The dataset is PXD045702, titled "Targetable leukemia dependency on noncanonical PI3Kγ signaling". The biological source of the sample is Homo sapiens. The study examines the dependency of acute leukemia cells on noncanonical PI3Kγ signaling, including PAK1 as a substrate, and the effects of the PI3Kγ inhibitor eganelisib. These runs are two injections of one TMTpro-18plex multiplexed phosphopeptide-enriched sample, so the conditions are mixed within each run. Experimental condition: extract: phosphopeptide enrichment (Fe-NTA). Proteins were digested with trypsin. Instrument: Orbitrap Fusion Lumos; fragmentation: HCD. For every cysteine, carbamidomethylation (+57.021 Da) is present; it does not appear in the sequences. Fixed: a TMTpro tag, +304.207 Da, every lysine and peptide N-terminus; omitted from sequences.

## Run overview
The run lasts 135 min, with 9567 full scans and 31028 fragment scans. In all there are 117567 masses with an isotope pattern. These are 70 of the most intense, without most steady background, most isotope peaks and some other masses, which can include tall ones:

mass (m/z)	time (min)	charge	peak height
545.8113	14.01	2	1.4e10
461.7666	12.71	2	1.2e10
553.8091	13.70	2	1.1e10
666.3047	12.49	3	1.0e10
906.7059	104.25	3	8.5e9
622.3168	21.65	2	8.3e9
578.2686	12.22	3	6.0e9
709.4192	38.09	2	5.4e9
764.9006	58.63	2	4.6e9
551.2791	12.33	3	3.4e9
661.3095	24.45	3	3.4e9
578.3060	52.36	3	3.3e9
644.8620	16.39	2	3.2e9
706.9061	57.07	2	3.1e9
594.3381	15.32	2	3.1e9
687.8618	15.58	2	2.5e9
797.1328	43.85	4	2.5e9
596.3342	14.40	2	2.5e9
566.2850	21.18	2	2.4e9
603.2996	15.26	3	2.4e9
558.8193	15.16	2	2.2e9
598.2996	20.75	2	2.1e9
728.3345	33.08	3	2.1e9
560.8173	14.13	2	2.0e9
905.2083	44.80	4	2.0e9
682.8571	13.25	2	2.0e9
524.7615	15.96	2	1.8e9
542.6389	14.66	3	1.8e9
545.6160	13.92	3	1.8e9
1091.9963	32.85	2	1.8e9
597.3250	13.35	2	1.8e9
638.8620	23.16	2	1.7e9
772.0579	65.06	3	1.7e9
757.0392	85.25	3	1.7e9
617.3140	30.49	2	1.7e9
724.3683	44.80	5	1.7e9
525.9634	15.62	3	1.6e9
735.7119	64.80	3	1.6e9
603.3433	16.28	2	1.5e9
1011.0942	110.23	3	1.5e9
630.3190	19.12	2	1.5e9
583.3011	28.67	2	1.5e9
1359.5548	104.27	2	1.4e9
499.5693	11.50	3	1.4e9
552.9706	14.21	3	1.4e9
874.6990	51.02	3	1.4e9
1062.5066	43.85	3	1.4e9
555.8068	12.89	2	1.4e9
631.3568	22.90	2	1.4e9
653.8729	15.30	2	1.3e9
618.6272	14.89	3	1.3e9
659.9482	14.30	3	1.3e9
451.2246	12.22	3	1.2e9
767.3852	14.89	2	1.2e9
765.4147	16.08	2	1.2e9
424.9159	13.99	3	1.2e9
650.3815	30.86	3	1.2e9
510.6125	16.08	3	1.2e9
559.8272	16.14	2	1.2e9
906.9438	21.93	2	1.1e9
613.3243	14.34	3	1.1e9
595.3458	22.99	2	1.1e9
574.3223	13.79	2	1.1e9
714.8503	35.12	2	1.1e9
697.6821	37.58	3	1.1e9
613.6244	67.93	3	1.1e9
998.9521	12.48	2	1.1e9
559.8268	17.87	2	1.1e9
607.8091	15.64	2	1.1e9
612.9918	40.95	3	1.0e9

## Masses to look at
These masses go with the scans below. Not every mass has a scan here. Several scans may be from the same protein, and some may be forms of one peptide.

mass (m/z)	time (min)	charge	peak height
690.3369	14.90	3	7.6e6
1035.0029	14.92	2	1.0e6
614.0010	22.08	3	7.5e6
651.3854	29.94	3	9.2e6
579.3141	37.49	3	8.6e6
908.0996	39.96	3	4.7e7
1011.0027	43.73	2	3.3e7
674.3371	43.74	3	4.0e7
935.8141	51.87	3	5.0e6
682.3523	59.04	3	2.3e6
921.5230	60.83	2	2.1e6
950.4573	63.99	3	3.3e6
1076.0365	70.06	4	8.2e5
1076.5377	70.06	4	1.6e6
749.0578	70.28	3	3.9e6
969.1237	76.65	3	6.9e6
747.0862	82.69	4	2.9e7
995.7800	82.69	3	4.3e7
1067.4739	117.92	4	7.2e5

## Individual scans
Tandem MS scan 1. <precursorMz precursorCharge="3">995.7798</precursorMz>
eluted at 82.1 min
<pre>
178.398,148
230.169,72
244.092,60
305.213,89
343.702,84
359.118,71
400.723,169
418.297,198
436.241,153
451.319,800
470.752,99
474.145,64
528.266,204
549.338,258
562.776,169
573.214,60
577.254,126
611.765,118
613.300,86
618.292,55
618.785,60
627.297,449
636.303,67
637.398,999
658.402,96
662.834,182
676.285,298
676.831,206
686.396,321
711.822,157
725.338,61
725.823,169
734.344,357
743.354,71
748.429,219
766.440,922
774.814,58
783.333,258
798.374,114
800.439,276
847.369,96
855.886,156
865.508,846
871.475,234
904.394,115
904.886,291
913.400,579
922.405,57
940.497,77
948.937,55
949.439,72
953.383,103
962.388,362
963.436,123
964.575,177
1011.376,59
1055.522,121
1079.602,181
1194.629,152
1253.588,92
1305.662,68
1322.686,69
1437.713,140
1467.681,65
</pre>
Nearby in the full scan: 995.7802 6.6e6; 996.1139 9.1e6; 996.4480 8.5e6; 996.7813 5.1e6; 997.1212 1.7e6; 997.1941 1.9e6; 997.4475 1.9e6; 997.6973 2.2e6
Top candidate: LMHNAS[+79.9663]DS[+79.9663]EVDQDDVVEWK
Conf.: high
Protein: Activity-dependent neuroprotector homeobox protein (ADNP, Q9H2P0)
What each peak is:
m/z 451.319: y1
m/z 637.398: y2
m/z 766.440: y3
m/z 865.508: y4
m/z 964.575: y5
m/z 1079.602: y6
m/z 1194.629: y7
m/z 1322.686: y8
m/z 1437.713: y9
m/z 418.297: b1
m/z 549.338: b2
m/z 686.396: b3
m/z 343.702: b3^2
m/z 800.439: b4
m/z 400.723: b4^2
m/z 871.475: b5
m/z 436.241: b5^2
m/z 577.254: b7^2
m/z 774.814: b10^2
m/z 1011.376: b14^2
m/z 748.429: y3-H2O
m/z 1305.662: y8-NH3
m/z 940.497: b6-H3PO4
m/z 470.752: b6-H3PO4^2
m/z 1055.522: b7-H3PO4
m/z 528.266: b7-H3PO4^2
m/z 611.765: b8-H3PO4^2
m/z 676.285: b9-H3PO4^2
m/z 725.823: b10-H3PO4^2
m/z 783.333: b11-H3PO4^2
m/z 847.369: b12-H3PO4^2
m/z 962.388: b14-H3PO4^2
m/z 658.402: a3
m/z 244.092: int DQ
m/z 359.118: int DQD
m/z 474.145: int DQDD
m/z 305.213: tag ion

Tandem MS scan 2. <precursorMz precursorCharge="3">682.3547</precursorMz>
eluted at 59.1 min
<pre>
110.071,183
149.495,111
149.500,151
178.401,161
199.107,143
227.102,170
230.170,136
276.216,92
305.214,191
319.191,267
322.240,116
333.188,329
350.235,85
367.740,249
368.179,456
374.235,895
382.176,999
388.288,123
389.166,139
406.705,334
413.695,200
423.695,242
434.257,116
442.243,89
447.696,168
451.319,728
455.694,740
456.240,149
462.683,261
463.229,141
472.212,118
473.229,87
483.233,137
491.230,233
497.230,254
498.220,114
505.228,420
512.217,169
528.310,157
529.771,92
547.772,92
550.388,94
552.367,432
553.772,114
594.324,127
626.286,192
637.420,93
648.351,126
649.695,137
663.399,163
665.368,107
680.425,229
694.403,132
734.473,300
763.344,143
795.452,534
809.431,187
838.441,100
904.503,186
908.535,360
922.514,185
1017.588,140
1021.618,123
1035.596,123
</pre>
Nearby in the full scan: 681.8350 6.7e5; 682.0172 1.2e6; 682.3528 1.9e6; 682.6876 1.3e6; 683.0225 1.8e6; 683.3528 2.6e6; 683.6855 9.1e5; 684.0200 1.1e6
Top candidate: unidentified

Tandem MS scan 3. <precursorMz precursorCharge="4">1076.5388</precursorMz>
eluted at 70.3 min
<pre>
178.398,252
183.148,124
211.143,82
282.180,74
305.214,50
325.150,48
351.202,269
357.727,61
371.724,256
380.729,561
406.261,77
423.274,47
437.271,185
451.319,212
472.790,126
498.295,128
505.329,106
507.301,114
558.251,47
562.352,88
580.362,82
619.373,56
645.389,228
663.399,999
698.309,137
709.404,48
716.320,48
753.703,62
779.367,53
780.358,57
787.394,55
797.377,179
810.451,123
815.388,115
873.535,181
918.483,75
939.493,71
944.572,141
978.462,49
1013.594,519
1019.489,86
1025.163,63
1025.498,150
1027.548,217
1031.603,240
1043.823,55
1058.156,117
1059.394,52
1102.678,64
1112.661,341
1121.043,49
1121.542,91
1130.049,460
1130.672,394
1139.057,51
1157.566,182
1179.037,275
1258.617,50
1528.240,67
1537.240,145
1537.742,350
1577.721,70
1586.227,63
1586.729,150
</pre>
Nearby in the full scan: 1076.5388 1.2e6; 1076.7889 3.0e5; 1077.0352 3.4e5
Top candidate: TVGTPIASVPGSTNTGTVPGSEKDS[+79.9663]DSMETEEK via the M+2 peak
Conf.: low
Other candidates: TVGTPIASVPGSTNTGTVPGS[+79.9663]EKDSDSMETEEK via the M+2 peak - low
Protein: 26S proteasome non-ATPase regulatory subunit 1 (PSMD1, Q99460)
What each peak is (top candidate):
m/z 451.319: y1
m/z 580.362: y2
m/z 709.404: y3
m/z 810.451: y4
m/z 939.493: y5
m/z 1157.566: y7
m/z 1179.037: y15^2
m/z 1586.227: y24^2
m/z 406.261: b1
m/z 505.329: b2
m/z 562.352: b3
m/z 663.399: b4
m/z 873.535: b6
m/z 944.572: b7
m/z 1031.603: b8
m/z 1130.672: b9
m/z 1130.049: y15-H3PO4^2
m/z 1258.617: y18-H3PO4^2
m/z 1537.240: y24-H3PO4^2
m/z 1577.721: y24-NH3^2
m/z 645.389: b4-H2O
m/z 1013.594: b8-H2O
m/z 1112.661: b9-H2O
m/z 1102.678: a9
m/z 183.148: int PI-CO
m/z 211.143: int PI
m/z 282.180: int PIA
m/z 558.251: int PGSTNT
m/z 918.483: int PGSEKD
m/z 305.214: tag ion
m/z 1537.742: y24-H3PO4^2 isotope
m/z 1586.729: y24^2 isotope

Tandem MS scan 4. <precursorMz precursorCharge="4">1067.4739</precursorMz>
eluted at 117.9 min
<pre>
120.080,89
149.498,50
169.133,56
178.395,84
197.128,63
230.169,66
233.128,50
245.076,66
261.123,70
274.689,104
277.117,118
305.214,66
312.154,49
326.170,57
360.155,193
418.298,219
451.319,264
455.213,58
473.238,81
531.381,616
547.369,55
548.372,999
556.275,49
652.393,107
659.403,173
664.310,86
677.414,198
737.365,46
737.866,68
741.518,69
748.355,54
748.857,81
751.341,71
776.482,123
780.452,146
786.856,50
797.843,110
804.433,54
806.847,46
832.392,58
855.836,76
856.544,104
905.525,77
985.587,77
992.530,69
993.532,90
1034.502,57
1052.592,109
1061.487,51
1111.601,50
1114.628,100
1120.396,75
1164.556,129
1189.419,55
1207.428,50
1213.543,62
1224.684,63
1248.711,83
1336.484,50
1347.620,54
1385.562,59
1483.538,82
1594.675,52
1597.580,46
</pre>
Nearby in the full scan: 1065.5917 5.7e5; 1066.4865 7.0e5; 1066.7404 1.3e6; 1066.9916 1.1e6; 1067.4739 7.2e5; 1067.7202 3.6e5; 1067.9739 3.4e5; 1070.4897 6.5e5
Top candidate: EDDSS[+79.9663]SDSFENLEEESNESGSPFDPVFEVEPK via the M+1 peak
Conf.: medium
Other candidates: EDDSSS[+79.9663]DSFENLEEESNESGSPFDPVFEVEPK via the M+1 peak - very low
Protein: Activity-dependent neuroprotector homeobox protein (ADNP, Q9H2P0)
What each peak is (top candidate):
m/z 451.319: y1
m/z 548.372: y2
m/z 274.689: y2^2
m/z 677.414: y3
m/z 776.482: y4
m/z 905.525: y5
m/z 1052.592: y6
m/z 1248.711: y8
m/z 804.433: y11^2
m/z 664.310: b3
m/z 751.341: b4
m/z 1120.396: b7
m/z 1207.428: b8
m/z 1483.538: b10
m/z 1597.580: b11
m/z 659.403: y3-H2O
m/z 1189.419: b8-H2O
m/z 1336.484: b9-H2O
m/z 1385.562: b10-H3PO4
m/z 169.133: int PV-CO
m/z 197.128: int PV
m/z 277.117: int FE
m/z 312.154: int DPV
m/z 326.170: int VEP
m/z 360.155: int PFD
m/z 455.213: int EVEP
m/z 473.238: int PVFE
m/z 556.275: int PFDPV
m/z 120.080: immonium F
m/z 305.214: tag ion

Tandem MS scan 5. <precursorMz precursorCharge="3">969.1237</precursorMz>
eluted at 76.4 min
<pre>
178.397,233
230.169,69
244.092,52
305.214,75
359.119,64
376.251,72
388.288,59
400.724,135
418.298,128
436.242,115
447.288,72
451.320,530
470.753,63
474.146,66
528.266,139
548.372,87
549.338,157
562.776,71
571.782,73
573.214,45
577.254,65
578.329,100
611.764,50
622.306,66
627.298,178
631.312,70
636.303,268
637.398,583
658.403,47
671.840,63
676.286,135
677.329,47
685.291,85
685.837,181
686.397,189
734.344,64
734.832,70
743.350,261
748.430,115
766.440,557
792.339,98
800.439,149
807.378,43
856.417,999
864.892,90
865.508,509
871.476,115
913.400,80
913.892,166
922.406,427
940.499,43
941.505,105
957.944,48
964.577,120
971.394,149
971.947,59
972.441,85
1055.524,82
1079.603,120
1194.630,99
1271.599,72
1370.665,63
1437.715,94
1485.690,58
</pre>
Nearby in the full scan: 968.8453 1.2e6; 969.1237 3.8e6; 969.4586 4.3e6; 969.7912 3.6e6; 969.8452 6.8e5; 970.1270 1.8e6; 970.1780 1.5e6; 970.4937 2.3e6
Compared with scan 1, this peptide measures about 79.97 Da lighter. Shared peaks include that scan's y1, y2, y3, y4, y5, y6, y7 and y9. Moved by the same mass, divided by the ion's charge: scan 1's b10^2 to 734.832, b14^2 to 971.394.
Top candidate: LMHNAS[+79.9663]DSEVDQDDVVEWK
Conf.: high
Protein: Activity-dependent neuroprotector homeobox protein (ADNP, Q9H2P0)
What each peak is:
m/z 451.320: y1
m/z 637.398: y2
m/z 766.440: y3
m/z 865.508: y4
m/z 964.577: y5
m/z 1079.603: y6
m/z 1194.630: y7
m/z 1437.715: y9
m/z 418.298: b1
m/z 549.338: b2
m/z 686.397: b3
m/z 800.439: b4
m/z 400.724: b4^2
m/z 871.476: b5
m/z 436.242: b5^2
m/z 577.254: b7^2
m/z 685.291: b9^2
m/z 734.832: b10^2
m/z 792.339: b11^2
m/z 971.394: b14^2
m/z 748.430: y3-H2O
m/z 940.499: b6-H3PO4
m/z 470.753: b6-H3PO4^2
m/z 1055.524: b7-H3PO4
m/z 528.266: b7-H3PO4^2
m/z 571.782: b8-H3PO4^2
m/z 611.764: b8-H2O^2
m/z 1271.599: b9-H3PO4
m/z 636.303: b9-H3PO4^2
m/z 676.286: b9-H2O^2
m/z 1370.665: b10-H3PO4
m/z 685.837: b10-H3PO4^2
m/z 1485.690: b11-H3PO4
m/z 743.350: b11-H3PO4^2
m/z 807.378: b12-H3PO4^2
m/z 864.892: b13-H3PO4^2
m/z 922.406: b14-H3PO4^2
m/z 971.947: b15-H3PO4^2
m/z 658.403: a3
m/z 244.092: int DQ
m/z 359.119: int DQD
m/z 474.146: int DQDD
m/z 305.214: tag ion
m/z 972.441: b15-H3PO4^2 isotope

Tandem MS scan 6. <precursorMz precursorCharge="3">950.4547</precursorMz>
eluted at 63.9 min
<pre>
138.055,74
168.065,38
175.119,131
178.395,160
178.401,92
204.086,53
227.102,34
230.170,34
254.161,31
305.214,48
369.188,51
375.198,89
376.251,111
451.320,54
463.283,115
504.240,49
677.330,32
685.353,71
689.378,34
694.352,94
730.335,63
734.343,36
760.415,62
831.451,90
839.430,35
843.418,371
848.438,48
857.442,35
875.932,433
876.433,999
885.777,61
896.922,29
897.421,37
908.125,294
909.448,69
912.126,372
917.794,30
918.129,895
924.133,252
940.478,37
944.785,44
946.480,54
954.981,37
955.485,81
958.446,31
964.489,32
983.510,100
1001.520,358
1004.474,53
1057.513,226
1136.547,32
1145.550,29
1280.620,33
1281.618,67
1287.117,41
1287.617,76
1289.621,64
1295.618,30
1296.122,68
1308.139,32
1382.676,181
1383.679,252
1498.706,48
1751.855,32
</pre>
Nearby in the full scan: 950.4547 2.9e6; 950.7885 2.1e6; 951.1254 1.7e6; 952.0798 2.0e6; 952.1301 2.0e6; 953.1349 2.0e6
Top candidate: ASPEAAST[+79.9663]PRDPIDVDLPEEAER
Conf.: fairly high
Other candidates: ASPEAAS[+79.9663]TPRDPIDVDLPEEAER - very low
Protein: Protein PML (PML, P29590)
What each peak is (top candidate):
m/z 175.119: y1
m/z 375.198: y3
m/z 504.240: y4
m/z 730.335: y6
m/z 843.418: y7
m/z 958.446: y8
m/z 1057.513: y9
m/z 1382.676: y12
m/z 875.932: y15^2
m/z 376.251: b1
m/z 463.283: b2
m/z 689.378: b4
m/z 760.415: b5
m/z 831.451: b6
m/z 734.343: b11^2
m/z 896.922: b14^2
m/z 1001.520: b8-H3PO4
m/z 685.353: b11-H3PO4^2
m/z 954.981: b16-H3PO4^2
m/z 917.794: parent-H3PO4^3
m/z 944.785: parent-NH3^3
m/z 369.188: int PRD
m/z 694.352: int PRDPID
m/z 305.214: tag ion
m/z 897.421: b14^2 isotope
m/z 955.485: b16-H3PO4^2 isotope
m/z 1383.679: y12 isotope

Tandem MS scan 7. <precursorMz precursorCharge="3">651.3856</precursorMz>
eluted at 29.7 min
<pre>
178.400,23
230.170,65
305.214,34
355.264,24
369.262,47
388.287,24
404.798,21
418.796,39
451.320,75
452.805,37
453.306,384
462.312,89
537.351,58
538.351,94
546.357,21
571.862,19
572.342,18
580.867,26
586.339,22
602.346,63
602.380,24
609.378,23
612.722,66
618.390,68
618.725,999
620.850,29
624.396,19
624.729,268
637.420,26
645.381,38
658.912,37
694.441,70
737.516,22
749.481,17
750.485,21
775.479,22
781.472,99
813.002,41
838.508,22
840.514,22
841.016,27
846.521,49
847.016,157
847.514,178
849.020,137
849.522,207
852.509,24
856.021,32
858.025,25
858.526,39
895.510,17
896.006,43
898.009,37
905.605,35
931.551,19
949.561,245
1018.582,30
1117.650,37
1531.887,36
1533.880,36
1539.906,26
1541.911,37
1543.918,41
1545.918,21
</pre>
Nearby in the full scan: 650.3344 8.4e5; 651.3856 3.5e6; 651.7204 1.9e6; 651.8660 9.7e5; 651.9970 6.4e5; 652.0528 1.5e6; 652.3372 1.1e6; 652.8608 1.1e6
Top candidate: KVS[+79.9663]PASGVSK
Conf.: high
Protein: Transcription termination factor 2 (TTF2, Q9UNY4)
What each peak is:
m/z 451.320: y1
m/z 538.351: y2
m/z 637.420: y3
m/z 694.441: y4
m/z 781.472: y5
m/z 852.509: y6
m/z 949.561: y7
m/z 737.516: b1
m/z 369.262: b1^2
m/z 418.796: b2^2
m/z 586.339: b5^2
m/z 931.551: y7-H2O
m/z 1018.582: y8-H3PO4
m/z 1117.650: y9-H3PO4
m/z 905.605: b3-H3PO4
m/z 453.306: b3-H3PO4^2
m/z 537.351: b5-H3PO4^2
m/z 580.867: b6-H3PO4^2
m/z 620.850: b6-H2O^2
m/z 609.378: b7-H3PO4^2
m/z 658.912: b8-H3PO4^2
m/z 618.725: parent-H3PO4^3
m/z 645.381: parent-H2O^3
m/z 305.214: tag ion

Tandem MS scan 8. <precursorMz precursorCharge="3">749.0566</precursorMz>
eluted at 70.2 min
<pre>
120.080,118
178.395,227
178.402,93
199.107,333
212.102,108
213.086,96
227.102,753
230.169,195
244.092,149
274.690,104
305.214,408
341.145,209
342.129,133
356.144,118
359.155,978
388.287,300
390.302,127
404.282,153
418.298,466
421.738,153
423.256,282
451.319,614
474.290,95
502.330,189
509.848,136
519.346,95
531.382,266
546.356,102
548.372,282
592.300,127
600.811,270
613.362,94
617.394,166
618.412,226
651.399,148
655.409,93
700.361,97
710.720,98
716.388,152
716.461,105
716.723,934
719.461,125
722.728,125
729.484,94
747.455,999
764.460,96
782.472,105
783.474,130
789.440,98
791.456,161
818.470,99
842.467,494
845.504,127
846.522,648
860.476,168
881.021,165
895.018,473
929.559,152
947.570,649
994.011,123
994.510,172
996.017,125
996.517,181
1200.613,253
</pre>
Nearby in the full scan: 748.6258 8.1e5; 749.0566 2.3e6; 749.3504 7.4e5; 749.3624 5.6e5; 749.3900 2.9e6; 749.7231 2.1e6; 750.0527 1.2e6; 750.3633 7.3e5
Top candidate: ILSEVTPDQS[+79.9663]KPEN
Conf.: high
Protein: Protein Mis18-beta (OIP5, O43482)
What each peak is:
m/z 359.155: y3
m/z 791.456: y4
m/z 418.298: b1
m/z 531.382: b2
m/z 618.412: b3
m/z 747.455: b4
m/z 846.522: b5
m/z 947.570: b6
m/z 244.092: y2-H2O
m/z 341.145: y3-H2O
m/z 342.129: y3-NH3
m/z 860.476: y5-H3PO4
m/z 1200.613: y8-H3PO4
m/z 600.811: y8-H3PO4^2
m/z 929.559: b6-H2O
m/z 895.018: b11-H3PO4^2
m/z 390.302: a1
m/z 719.461: a4
m/z 199.107: int TP
m/z 213.086: int PD
m/z 227.102: int PE
m/z 305.214: tag ion

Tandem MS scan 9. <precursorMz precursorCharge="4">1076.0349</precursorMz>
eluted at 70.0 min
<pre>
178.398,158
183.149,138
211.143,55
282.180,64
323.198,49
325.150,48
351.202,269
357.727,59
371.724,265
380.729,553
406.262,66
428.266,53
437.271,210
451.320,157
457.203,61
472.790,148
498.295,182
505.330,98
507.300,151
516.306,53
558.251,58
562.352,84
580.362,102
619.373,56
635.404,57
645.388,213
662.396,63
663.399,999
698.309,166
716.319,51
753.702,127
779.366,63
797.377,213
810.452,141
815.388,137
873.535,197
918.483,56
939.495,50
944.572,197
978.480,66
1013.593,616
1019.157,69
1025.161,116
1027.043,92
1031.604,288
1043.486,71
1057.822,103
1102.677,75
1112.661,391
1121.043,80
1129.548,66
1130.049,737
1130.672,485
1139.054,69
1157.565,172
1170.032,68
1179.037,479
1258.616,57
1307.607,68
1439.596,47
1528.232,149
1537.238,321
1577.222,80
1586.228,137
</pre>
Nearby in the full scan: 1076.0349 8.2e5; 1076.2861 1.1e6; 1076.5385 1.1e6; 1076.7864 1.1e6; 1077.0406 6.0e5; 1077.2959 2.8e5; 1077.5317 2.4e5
Top candidate: TVGTPIASVPGSTNTGTVPGSEKDS[+79.9663]DSMETEEK
Conf.: fairly high
Other candidates: TVGTPIASVPGSTNTGTVPGS[+79.9663]EKDSDSMETEEK - very low
Protein: 26S proteasome non-ATPase regulatory subunit 1 (PSMD1, Q99460)
What each peak is (top candidate):
m/z 451.320: y1
m/z 580.362: y2
m/z 810.452: y4
m/z 939.495: y5
m/z 1157.565: y7
m/z 1439.596: y9
m/z 1179.037: y15^2
m/z 1307.607: y18^2
m/z 1586.228: y24^2
m/z 1057.822: y24^3
m/z 406.262: b1
m/z 505.330: b2
m/z 562.352: b3
m/z 663.399: b4
m/z 873.535: b6
m/z 944.572: b7
m/z 1031.604: b8
m/z 1130.672: b9
m/z 1130.049: y15-H3PO4^2
m/z 1170.032: y15-H2O^2
m/z 1258.616: y18-H3PO4^2
m/z 1537.238: y24-H3PO4^2
m/z 1577.222: y24-H2O^2
m/z 645.388: b4-H2O
m/z 1013.593: b8-H2O
m/z 1112.661: b9-H2O
m/z 635.404: a4
m/z 1102.677: a9
m/z 183.149: int PI-CO
m/z 211.143: int PI
m/z 282.180: int PIA
m/z 457.203: int PGSTN
m/z 558.251: int PGSTNT
m/z 918.483: int PGSEKD

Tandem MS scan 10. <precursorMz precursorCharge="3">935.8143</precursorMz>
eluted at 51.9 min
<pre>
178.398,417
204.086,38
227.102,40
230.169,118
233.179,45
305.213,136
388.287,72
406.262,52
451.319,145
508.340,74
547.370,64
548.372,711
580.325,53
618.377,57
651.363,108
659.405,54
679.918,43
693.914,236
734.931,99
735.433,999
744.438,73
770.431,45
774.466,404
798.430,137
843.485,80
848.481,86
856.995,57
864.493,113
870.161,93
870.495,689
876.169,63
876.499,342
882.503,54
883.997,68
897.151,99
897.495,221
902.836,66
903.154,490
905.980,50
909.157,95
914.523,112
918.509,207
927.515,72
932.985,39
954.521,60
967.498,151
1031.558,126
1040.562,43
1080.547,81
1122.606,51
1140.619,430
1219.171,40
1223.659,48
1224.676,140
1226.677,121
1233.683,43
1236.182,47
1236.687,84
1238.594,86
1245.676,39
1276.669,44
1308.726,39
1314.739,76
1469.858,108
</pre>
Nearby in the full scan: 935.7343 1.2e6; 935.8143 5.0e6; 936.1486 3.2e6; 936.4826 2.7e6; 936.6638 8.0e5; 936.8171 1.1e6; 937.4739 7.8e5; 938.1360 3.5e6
Top candidate: TSSAFVGKT[+79.9663]PEAS[+79.9663]PEPK
Conf.: high
Protein: 26S proteasome non-ATPase regulatory subunit 1 (PSMD1, Q99460)
What each peak is:
m/z 451.319: y1
m/z 548.372: y2
m/z 774.466: y4
m/z 1238.594: y8
m/z 406.262: b1
m/z 580.325: b3
m/z 651.363: b4
m/z 798.430: b5
m/z 897.495: b6
m/z 954.521: b7
m/z 693.914: b8^2
m/z 932.985: b12^2
m/z 659.405: y3-H2O
m/z 843.485: y5-H3PO4
m/z 914.523: y6-H3PO4
m/z 1140.619: y8-H3PO4
m/z 905.980: y11-H3PO4^2
m/z 1469.858: b9-H3PO4
m/z 735.433: b9-H3PO4^2
m/z 848.481: b11-H3PO4^2
m/z 883.997: b12-H3PO4^2
m/z 967.498: b13-H3PO4^2
m/z 1080.547: b15-H3PO4^2
m/z 770.431: a5
m/z 903.154: parent-H3PO4^3
m/z 227.102: int PE
m/z 305.213: tag ion

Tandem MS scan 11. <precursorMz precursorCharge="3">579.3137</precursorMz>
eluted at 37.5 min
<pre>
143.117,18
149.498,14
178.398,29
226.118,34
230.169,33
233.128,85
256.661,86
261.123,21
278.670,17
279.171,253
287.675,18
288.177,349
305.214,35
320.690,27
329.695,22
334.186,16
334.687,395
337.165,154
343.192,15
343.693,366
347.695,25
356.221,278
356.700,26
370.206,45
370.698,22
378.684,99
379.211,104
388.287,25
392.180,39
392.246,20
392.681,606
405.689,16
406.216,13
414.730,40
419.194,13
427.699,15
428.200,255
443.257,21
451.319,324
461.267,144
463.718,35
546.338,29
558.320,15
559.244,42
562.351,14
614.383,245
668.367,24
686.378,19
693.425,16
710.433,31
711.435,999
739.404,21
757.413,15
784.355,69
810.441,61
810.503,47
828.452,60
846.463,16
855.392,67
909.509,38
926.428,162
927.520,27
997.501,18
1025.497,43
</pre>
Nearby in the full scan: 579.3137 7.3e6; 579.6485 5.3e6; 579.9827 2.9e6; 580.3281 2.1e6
Top candidate: SS[+79.9663]PQAAVPYK
Conf.: high
Protein: Activity-dependent neuroprotector homeobox protein (ADNP, Q9H2P0)
What each peak is:
m/z 451.319: y1
m/z 614.383: y2
m/z 711.435: y3
m/z 356.221: y3^2
m/z 810.503: y4
m/z 392.246: b1
m/z 559.244: b2
m/z 784.355: b4
m/z 855.392: b5
m/z 926.428: b6
m/z 1025.497: b7
m/z 693.425: y3-H2O
m/z 461.267: b2-H3PO4
m/z 558.320: b3-H3PO4
m/z 686.378: b4-H3PO4
m/z 757.413: b5-H3PO4
m/z 828.452: b6-H3PO4
m/z 927.520: b7-H3PO4
m/z 997.501: a7
m/z 226.118: int PQ
m/z 233.128: int PY-CO
m/z 261.123: int PY
m/z 370.206: int QAAV
m/z 305.214: tag ion

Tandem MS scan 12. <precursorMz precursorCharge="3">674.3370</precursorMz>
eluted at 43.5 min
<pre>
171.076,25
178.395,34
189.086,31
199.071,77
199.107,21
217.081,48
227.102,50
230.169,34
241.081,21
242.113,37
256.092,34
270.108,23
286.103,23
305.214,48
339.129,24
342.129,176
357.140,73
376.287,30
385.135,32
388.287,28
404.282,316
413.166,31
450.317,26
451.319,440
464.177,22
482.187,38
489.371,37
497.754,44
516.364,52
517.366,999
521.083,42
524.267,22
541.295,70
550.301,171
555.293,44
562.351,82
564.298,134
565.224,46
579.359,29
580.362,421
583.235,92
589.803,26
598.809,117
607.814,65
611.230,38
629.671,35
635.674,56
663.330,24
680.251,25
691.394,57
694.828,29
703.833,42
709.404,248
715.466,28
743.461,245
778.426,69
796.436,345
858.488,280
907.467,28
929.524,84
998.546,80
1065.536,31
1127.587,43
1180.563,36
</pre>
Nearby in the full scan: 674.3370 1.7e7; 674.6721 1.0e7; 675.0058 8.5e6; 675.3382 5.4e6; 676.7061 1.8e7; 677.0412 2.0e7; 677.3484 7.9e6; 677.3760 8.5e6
Top candidate: VIPEDAS[+79.9663]ESEEK
Conf.: high
Protein: Activity-dependent neuroprotector homeobox protein (ADNP, Q9H2P0)
What each peak is:
m/z 451.319: y1
m/z 580.362: y2
m/z 709.404: y3
m/z 796.436: y4
m/z 404.282: b1
m/z 517.366: b2
m/z 743.461: b4
m/z 858.488: b5
m/z 929.524: b6
m/z 562.351: y2-H2O
m/z 691.394: y3-H2O
m/z 778.426: y4-H2O
m/z 907.467: y5-H2O
m/z 497.754: y6-H3PO4^2
m/z 1065.536: y7-H3PO4
m/z 1180.563: y8-H3PO4
m/z 703.833: y10-H3PO4^2
m/z 998.546: b7-H3PO4
m/z 1127.587: b8-H3PO4
m/z 376.287: a1
m/z 489.371: a2
m/z 715.466: a4
m/z 189.086: int ES-CO
m/z 199.071: int ES-H2O
m/z 199.107: int PE-CO
m/z 217.081: int ES
m/z 227.102: int PE
m/z 342.129: int PED
m/z 413.166: int PEDA
m/z 305.214: tag ion

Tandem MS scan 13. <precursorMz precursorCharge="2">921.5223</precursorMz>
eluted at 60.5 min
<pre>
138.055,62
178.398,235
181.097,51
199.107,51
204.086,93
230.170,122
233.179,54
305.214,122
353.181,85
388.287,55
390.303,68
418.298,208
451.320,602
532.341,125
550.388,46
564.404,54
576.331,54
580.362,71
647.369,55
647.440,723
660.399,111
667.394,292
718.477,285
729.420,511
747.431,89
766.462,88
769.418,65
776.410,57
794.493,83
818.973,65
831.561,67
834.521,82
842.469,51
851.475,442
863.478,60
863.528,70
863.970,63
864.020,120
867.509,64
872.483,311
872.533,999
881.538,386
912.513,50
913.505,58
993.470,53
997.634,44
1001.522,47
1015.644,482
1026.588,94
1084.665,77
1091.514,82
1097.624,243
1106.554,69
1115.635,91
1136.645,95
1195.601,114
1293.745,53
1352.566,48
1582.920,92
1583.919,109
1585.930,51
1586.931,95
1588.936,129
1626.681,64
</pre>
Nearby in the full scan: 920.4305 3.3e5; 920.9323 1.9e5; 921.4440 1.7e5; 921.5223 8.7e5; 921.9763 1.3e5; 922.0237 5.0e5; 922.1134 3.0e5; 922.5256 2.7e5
Top candidate: LNQS[+79.9663]PSLAPVK
Conf.: high
Protein: Activity-dependent neuroprotector homeobox protein (ADNP, Q9H2P0)
What each peak is:
m/z 451.320: y1
m/z 550.388: y2
m/z 647.440: y3
m/z 718.477: y4
m/z 831.561: y5
m/z 1015.644: y7
m/z 418.298: b1
m/z 532.341: b2
m/z 660.399: b3
m/z 1195.601: b8
m/z 997.634: y7-H2O
m/z 1084.665: y8-H3PO4
m/z 729.420: b4-H3PO4
m/z 913.505: b6-H3PO4
m/z 993.470: b6-H2O
m/z 1026.588: b7-H3PO4
m/z 1106.554: b7-H2O
m/z 1097.624: b8-H3PO4
m/z 1293.745: b10-H3PO4
m/z 390.303: a1
m/z 872.533: parent-H3PO4^2
m/z 912.513: parent-H2O^2
m/z 305.214: tag ion

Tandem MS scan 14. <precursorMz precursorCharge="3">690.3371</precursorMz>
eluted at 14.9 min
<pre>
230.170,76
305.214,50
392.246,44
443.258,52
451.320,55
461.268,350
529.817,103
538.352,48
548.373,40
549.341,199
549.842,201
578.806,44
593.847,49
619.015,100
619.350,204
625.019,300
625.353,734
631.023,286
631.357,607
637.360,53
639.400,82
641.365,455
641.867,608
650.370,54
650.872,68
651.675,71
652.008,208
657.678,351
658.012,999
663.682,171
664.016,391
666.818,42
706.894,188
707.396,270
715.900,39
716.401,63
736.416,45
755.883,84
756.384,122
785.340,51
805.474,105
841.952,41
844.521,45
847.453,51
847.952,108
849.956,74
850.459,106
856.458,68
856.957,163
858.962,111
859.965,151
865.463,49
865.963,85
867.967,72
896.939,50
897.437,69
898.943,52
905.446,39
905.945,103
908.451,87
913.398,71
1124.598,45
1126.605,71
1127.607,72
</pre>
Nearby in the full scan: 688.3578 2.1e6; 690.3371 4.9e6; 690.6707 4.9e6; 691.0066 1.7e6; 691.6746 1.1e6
Top candidate: SS[+79.9663]PEQPRPS[+79.9663]TSK
Conf.: high
Protein: Protein PML (PML, P29590)
What each peak is:
m/z 451.320: y1
m/z 538.352: y2
m/z 639.400: y3
m/z 578.806: y7^2
m/z 755.883: y10^2
m/z 392.246: b1
m/z 785.340: b4
m/z 913.398: b5
m/z 805.474: y5-H3PO4
m/z 529.817: y7-H3PO4^2
m/z 593.847: y8-H3PO4^2
m/z 706.894: y10-H3PO4^2
m/z 461.268: b2-H3PO4
m/z 666.818: b9-H3PO4^2
m/z 657.678: parent-H3PO4^3
m/z 305.214: tag ion
m/z 707.396: y10-H3PO4^2 isotope
m/z 756.384: y10^2 isotope

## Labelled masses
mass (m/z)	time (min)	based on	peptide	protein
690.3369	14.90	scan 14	SS[+79.9663]PEQPRPS[+79.9663]TSK	PML
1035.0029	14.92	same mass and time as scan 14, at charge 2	SS[+79.9663]PEQPRPS[+79.9663]TSK	PML
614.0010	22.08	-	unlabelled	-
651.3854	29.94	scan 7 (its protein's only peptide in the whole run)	KVS[+79.9663]PASGVSK	TTF2 (rests on one peptide)
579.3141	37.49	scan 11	SS[+79.9663]PQAAVPYK	ADNP
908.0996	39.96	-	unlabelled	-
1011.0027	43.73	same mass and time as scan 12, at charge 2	VIPEDAS[+79.9663]ESEEK	ADNP
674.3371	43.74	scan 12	VIPEDAS[+79.9663]ESEEK	ADNP
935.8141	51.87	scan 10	TSSAFVGKT[+79.9663]PEAS[+79.9663]PEPK	PSMD1
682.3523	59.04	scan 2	unlabelled	-
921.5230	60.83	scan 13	LNQS[+79.9663]PSLAPVK	ADNP
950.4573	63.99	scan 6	ASPEAAST[+79.9663]PRDPIDVDLPEEAER (site uncertain)	PML
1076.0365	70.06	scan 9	TVGTPIASVPGSTNTGTVPGSEKDS[+79.9663]DSMETEEK (site uncertain)	PSMD1
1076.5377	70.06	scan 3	TVGTPIASVPGSTNTGTVPGSEKDS[+79.9663]DSMETEEK via the M+2 peak (site uncertain)	PSMD1
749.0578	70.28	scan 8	ILSEVTPDQS[+79.9663]KPEN	OIP5
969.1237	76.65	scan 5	LMHNAS[+79.9663]DSEVDQDDVVEWK	ADNP
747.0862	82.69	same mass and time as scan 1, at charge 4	LMHNAS[+79.9663]DS[+79.9663]EVDQDDVVEWK	ADNP
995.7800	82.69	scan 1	LMHNAS[+79.9663]DS[+79.9663]EVDQDDVVEWK	ADNP
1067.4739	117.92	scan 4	EDDSS[+79.9663]SDSFENLEEESNESGSPFDPVFEVEPK via the M+1 peak (site uncertain)	ADNP

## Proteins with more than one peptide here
- Scans 1, 4, 5, 11, 12 and 13: 5 peptides of Activity-dependent neuroprotector homeobox protein (ADNP, Q9H2P0). These scans cover residues 607-616, 706-716, 871-902, 915-926 and 948-966 of its 1102 residues.
- Scans 3, 9 and 10: 2 peptides of 26S proteasome non-ATPase regulatory subunit 1 (PSMD1, Q99460). These scans cover residues 270-319 of its 953 residues.
- Scans 6 and 14: 2 peptides of Protein PML (PML, P29590). These scans cover residues 402-424 and 504-515 of its 882 residues.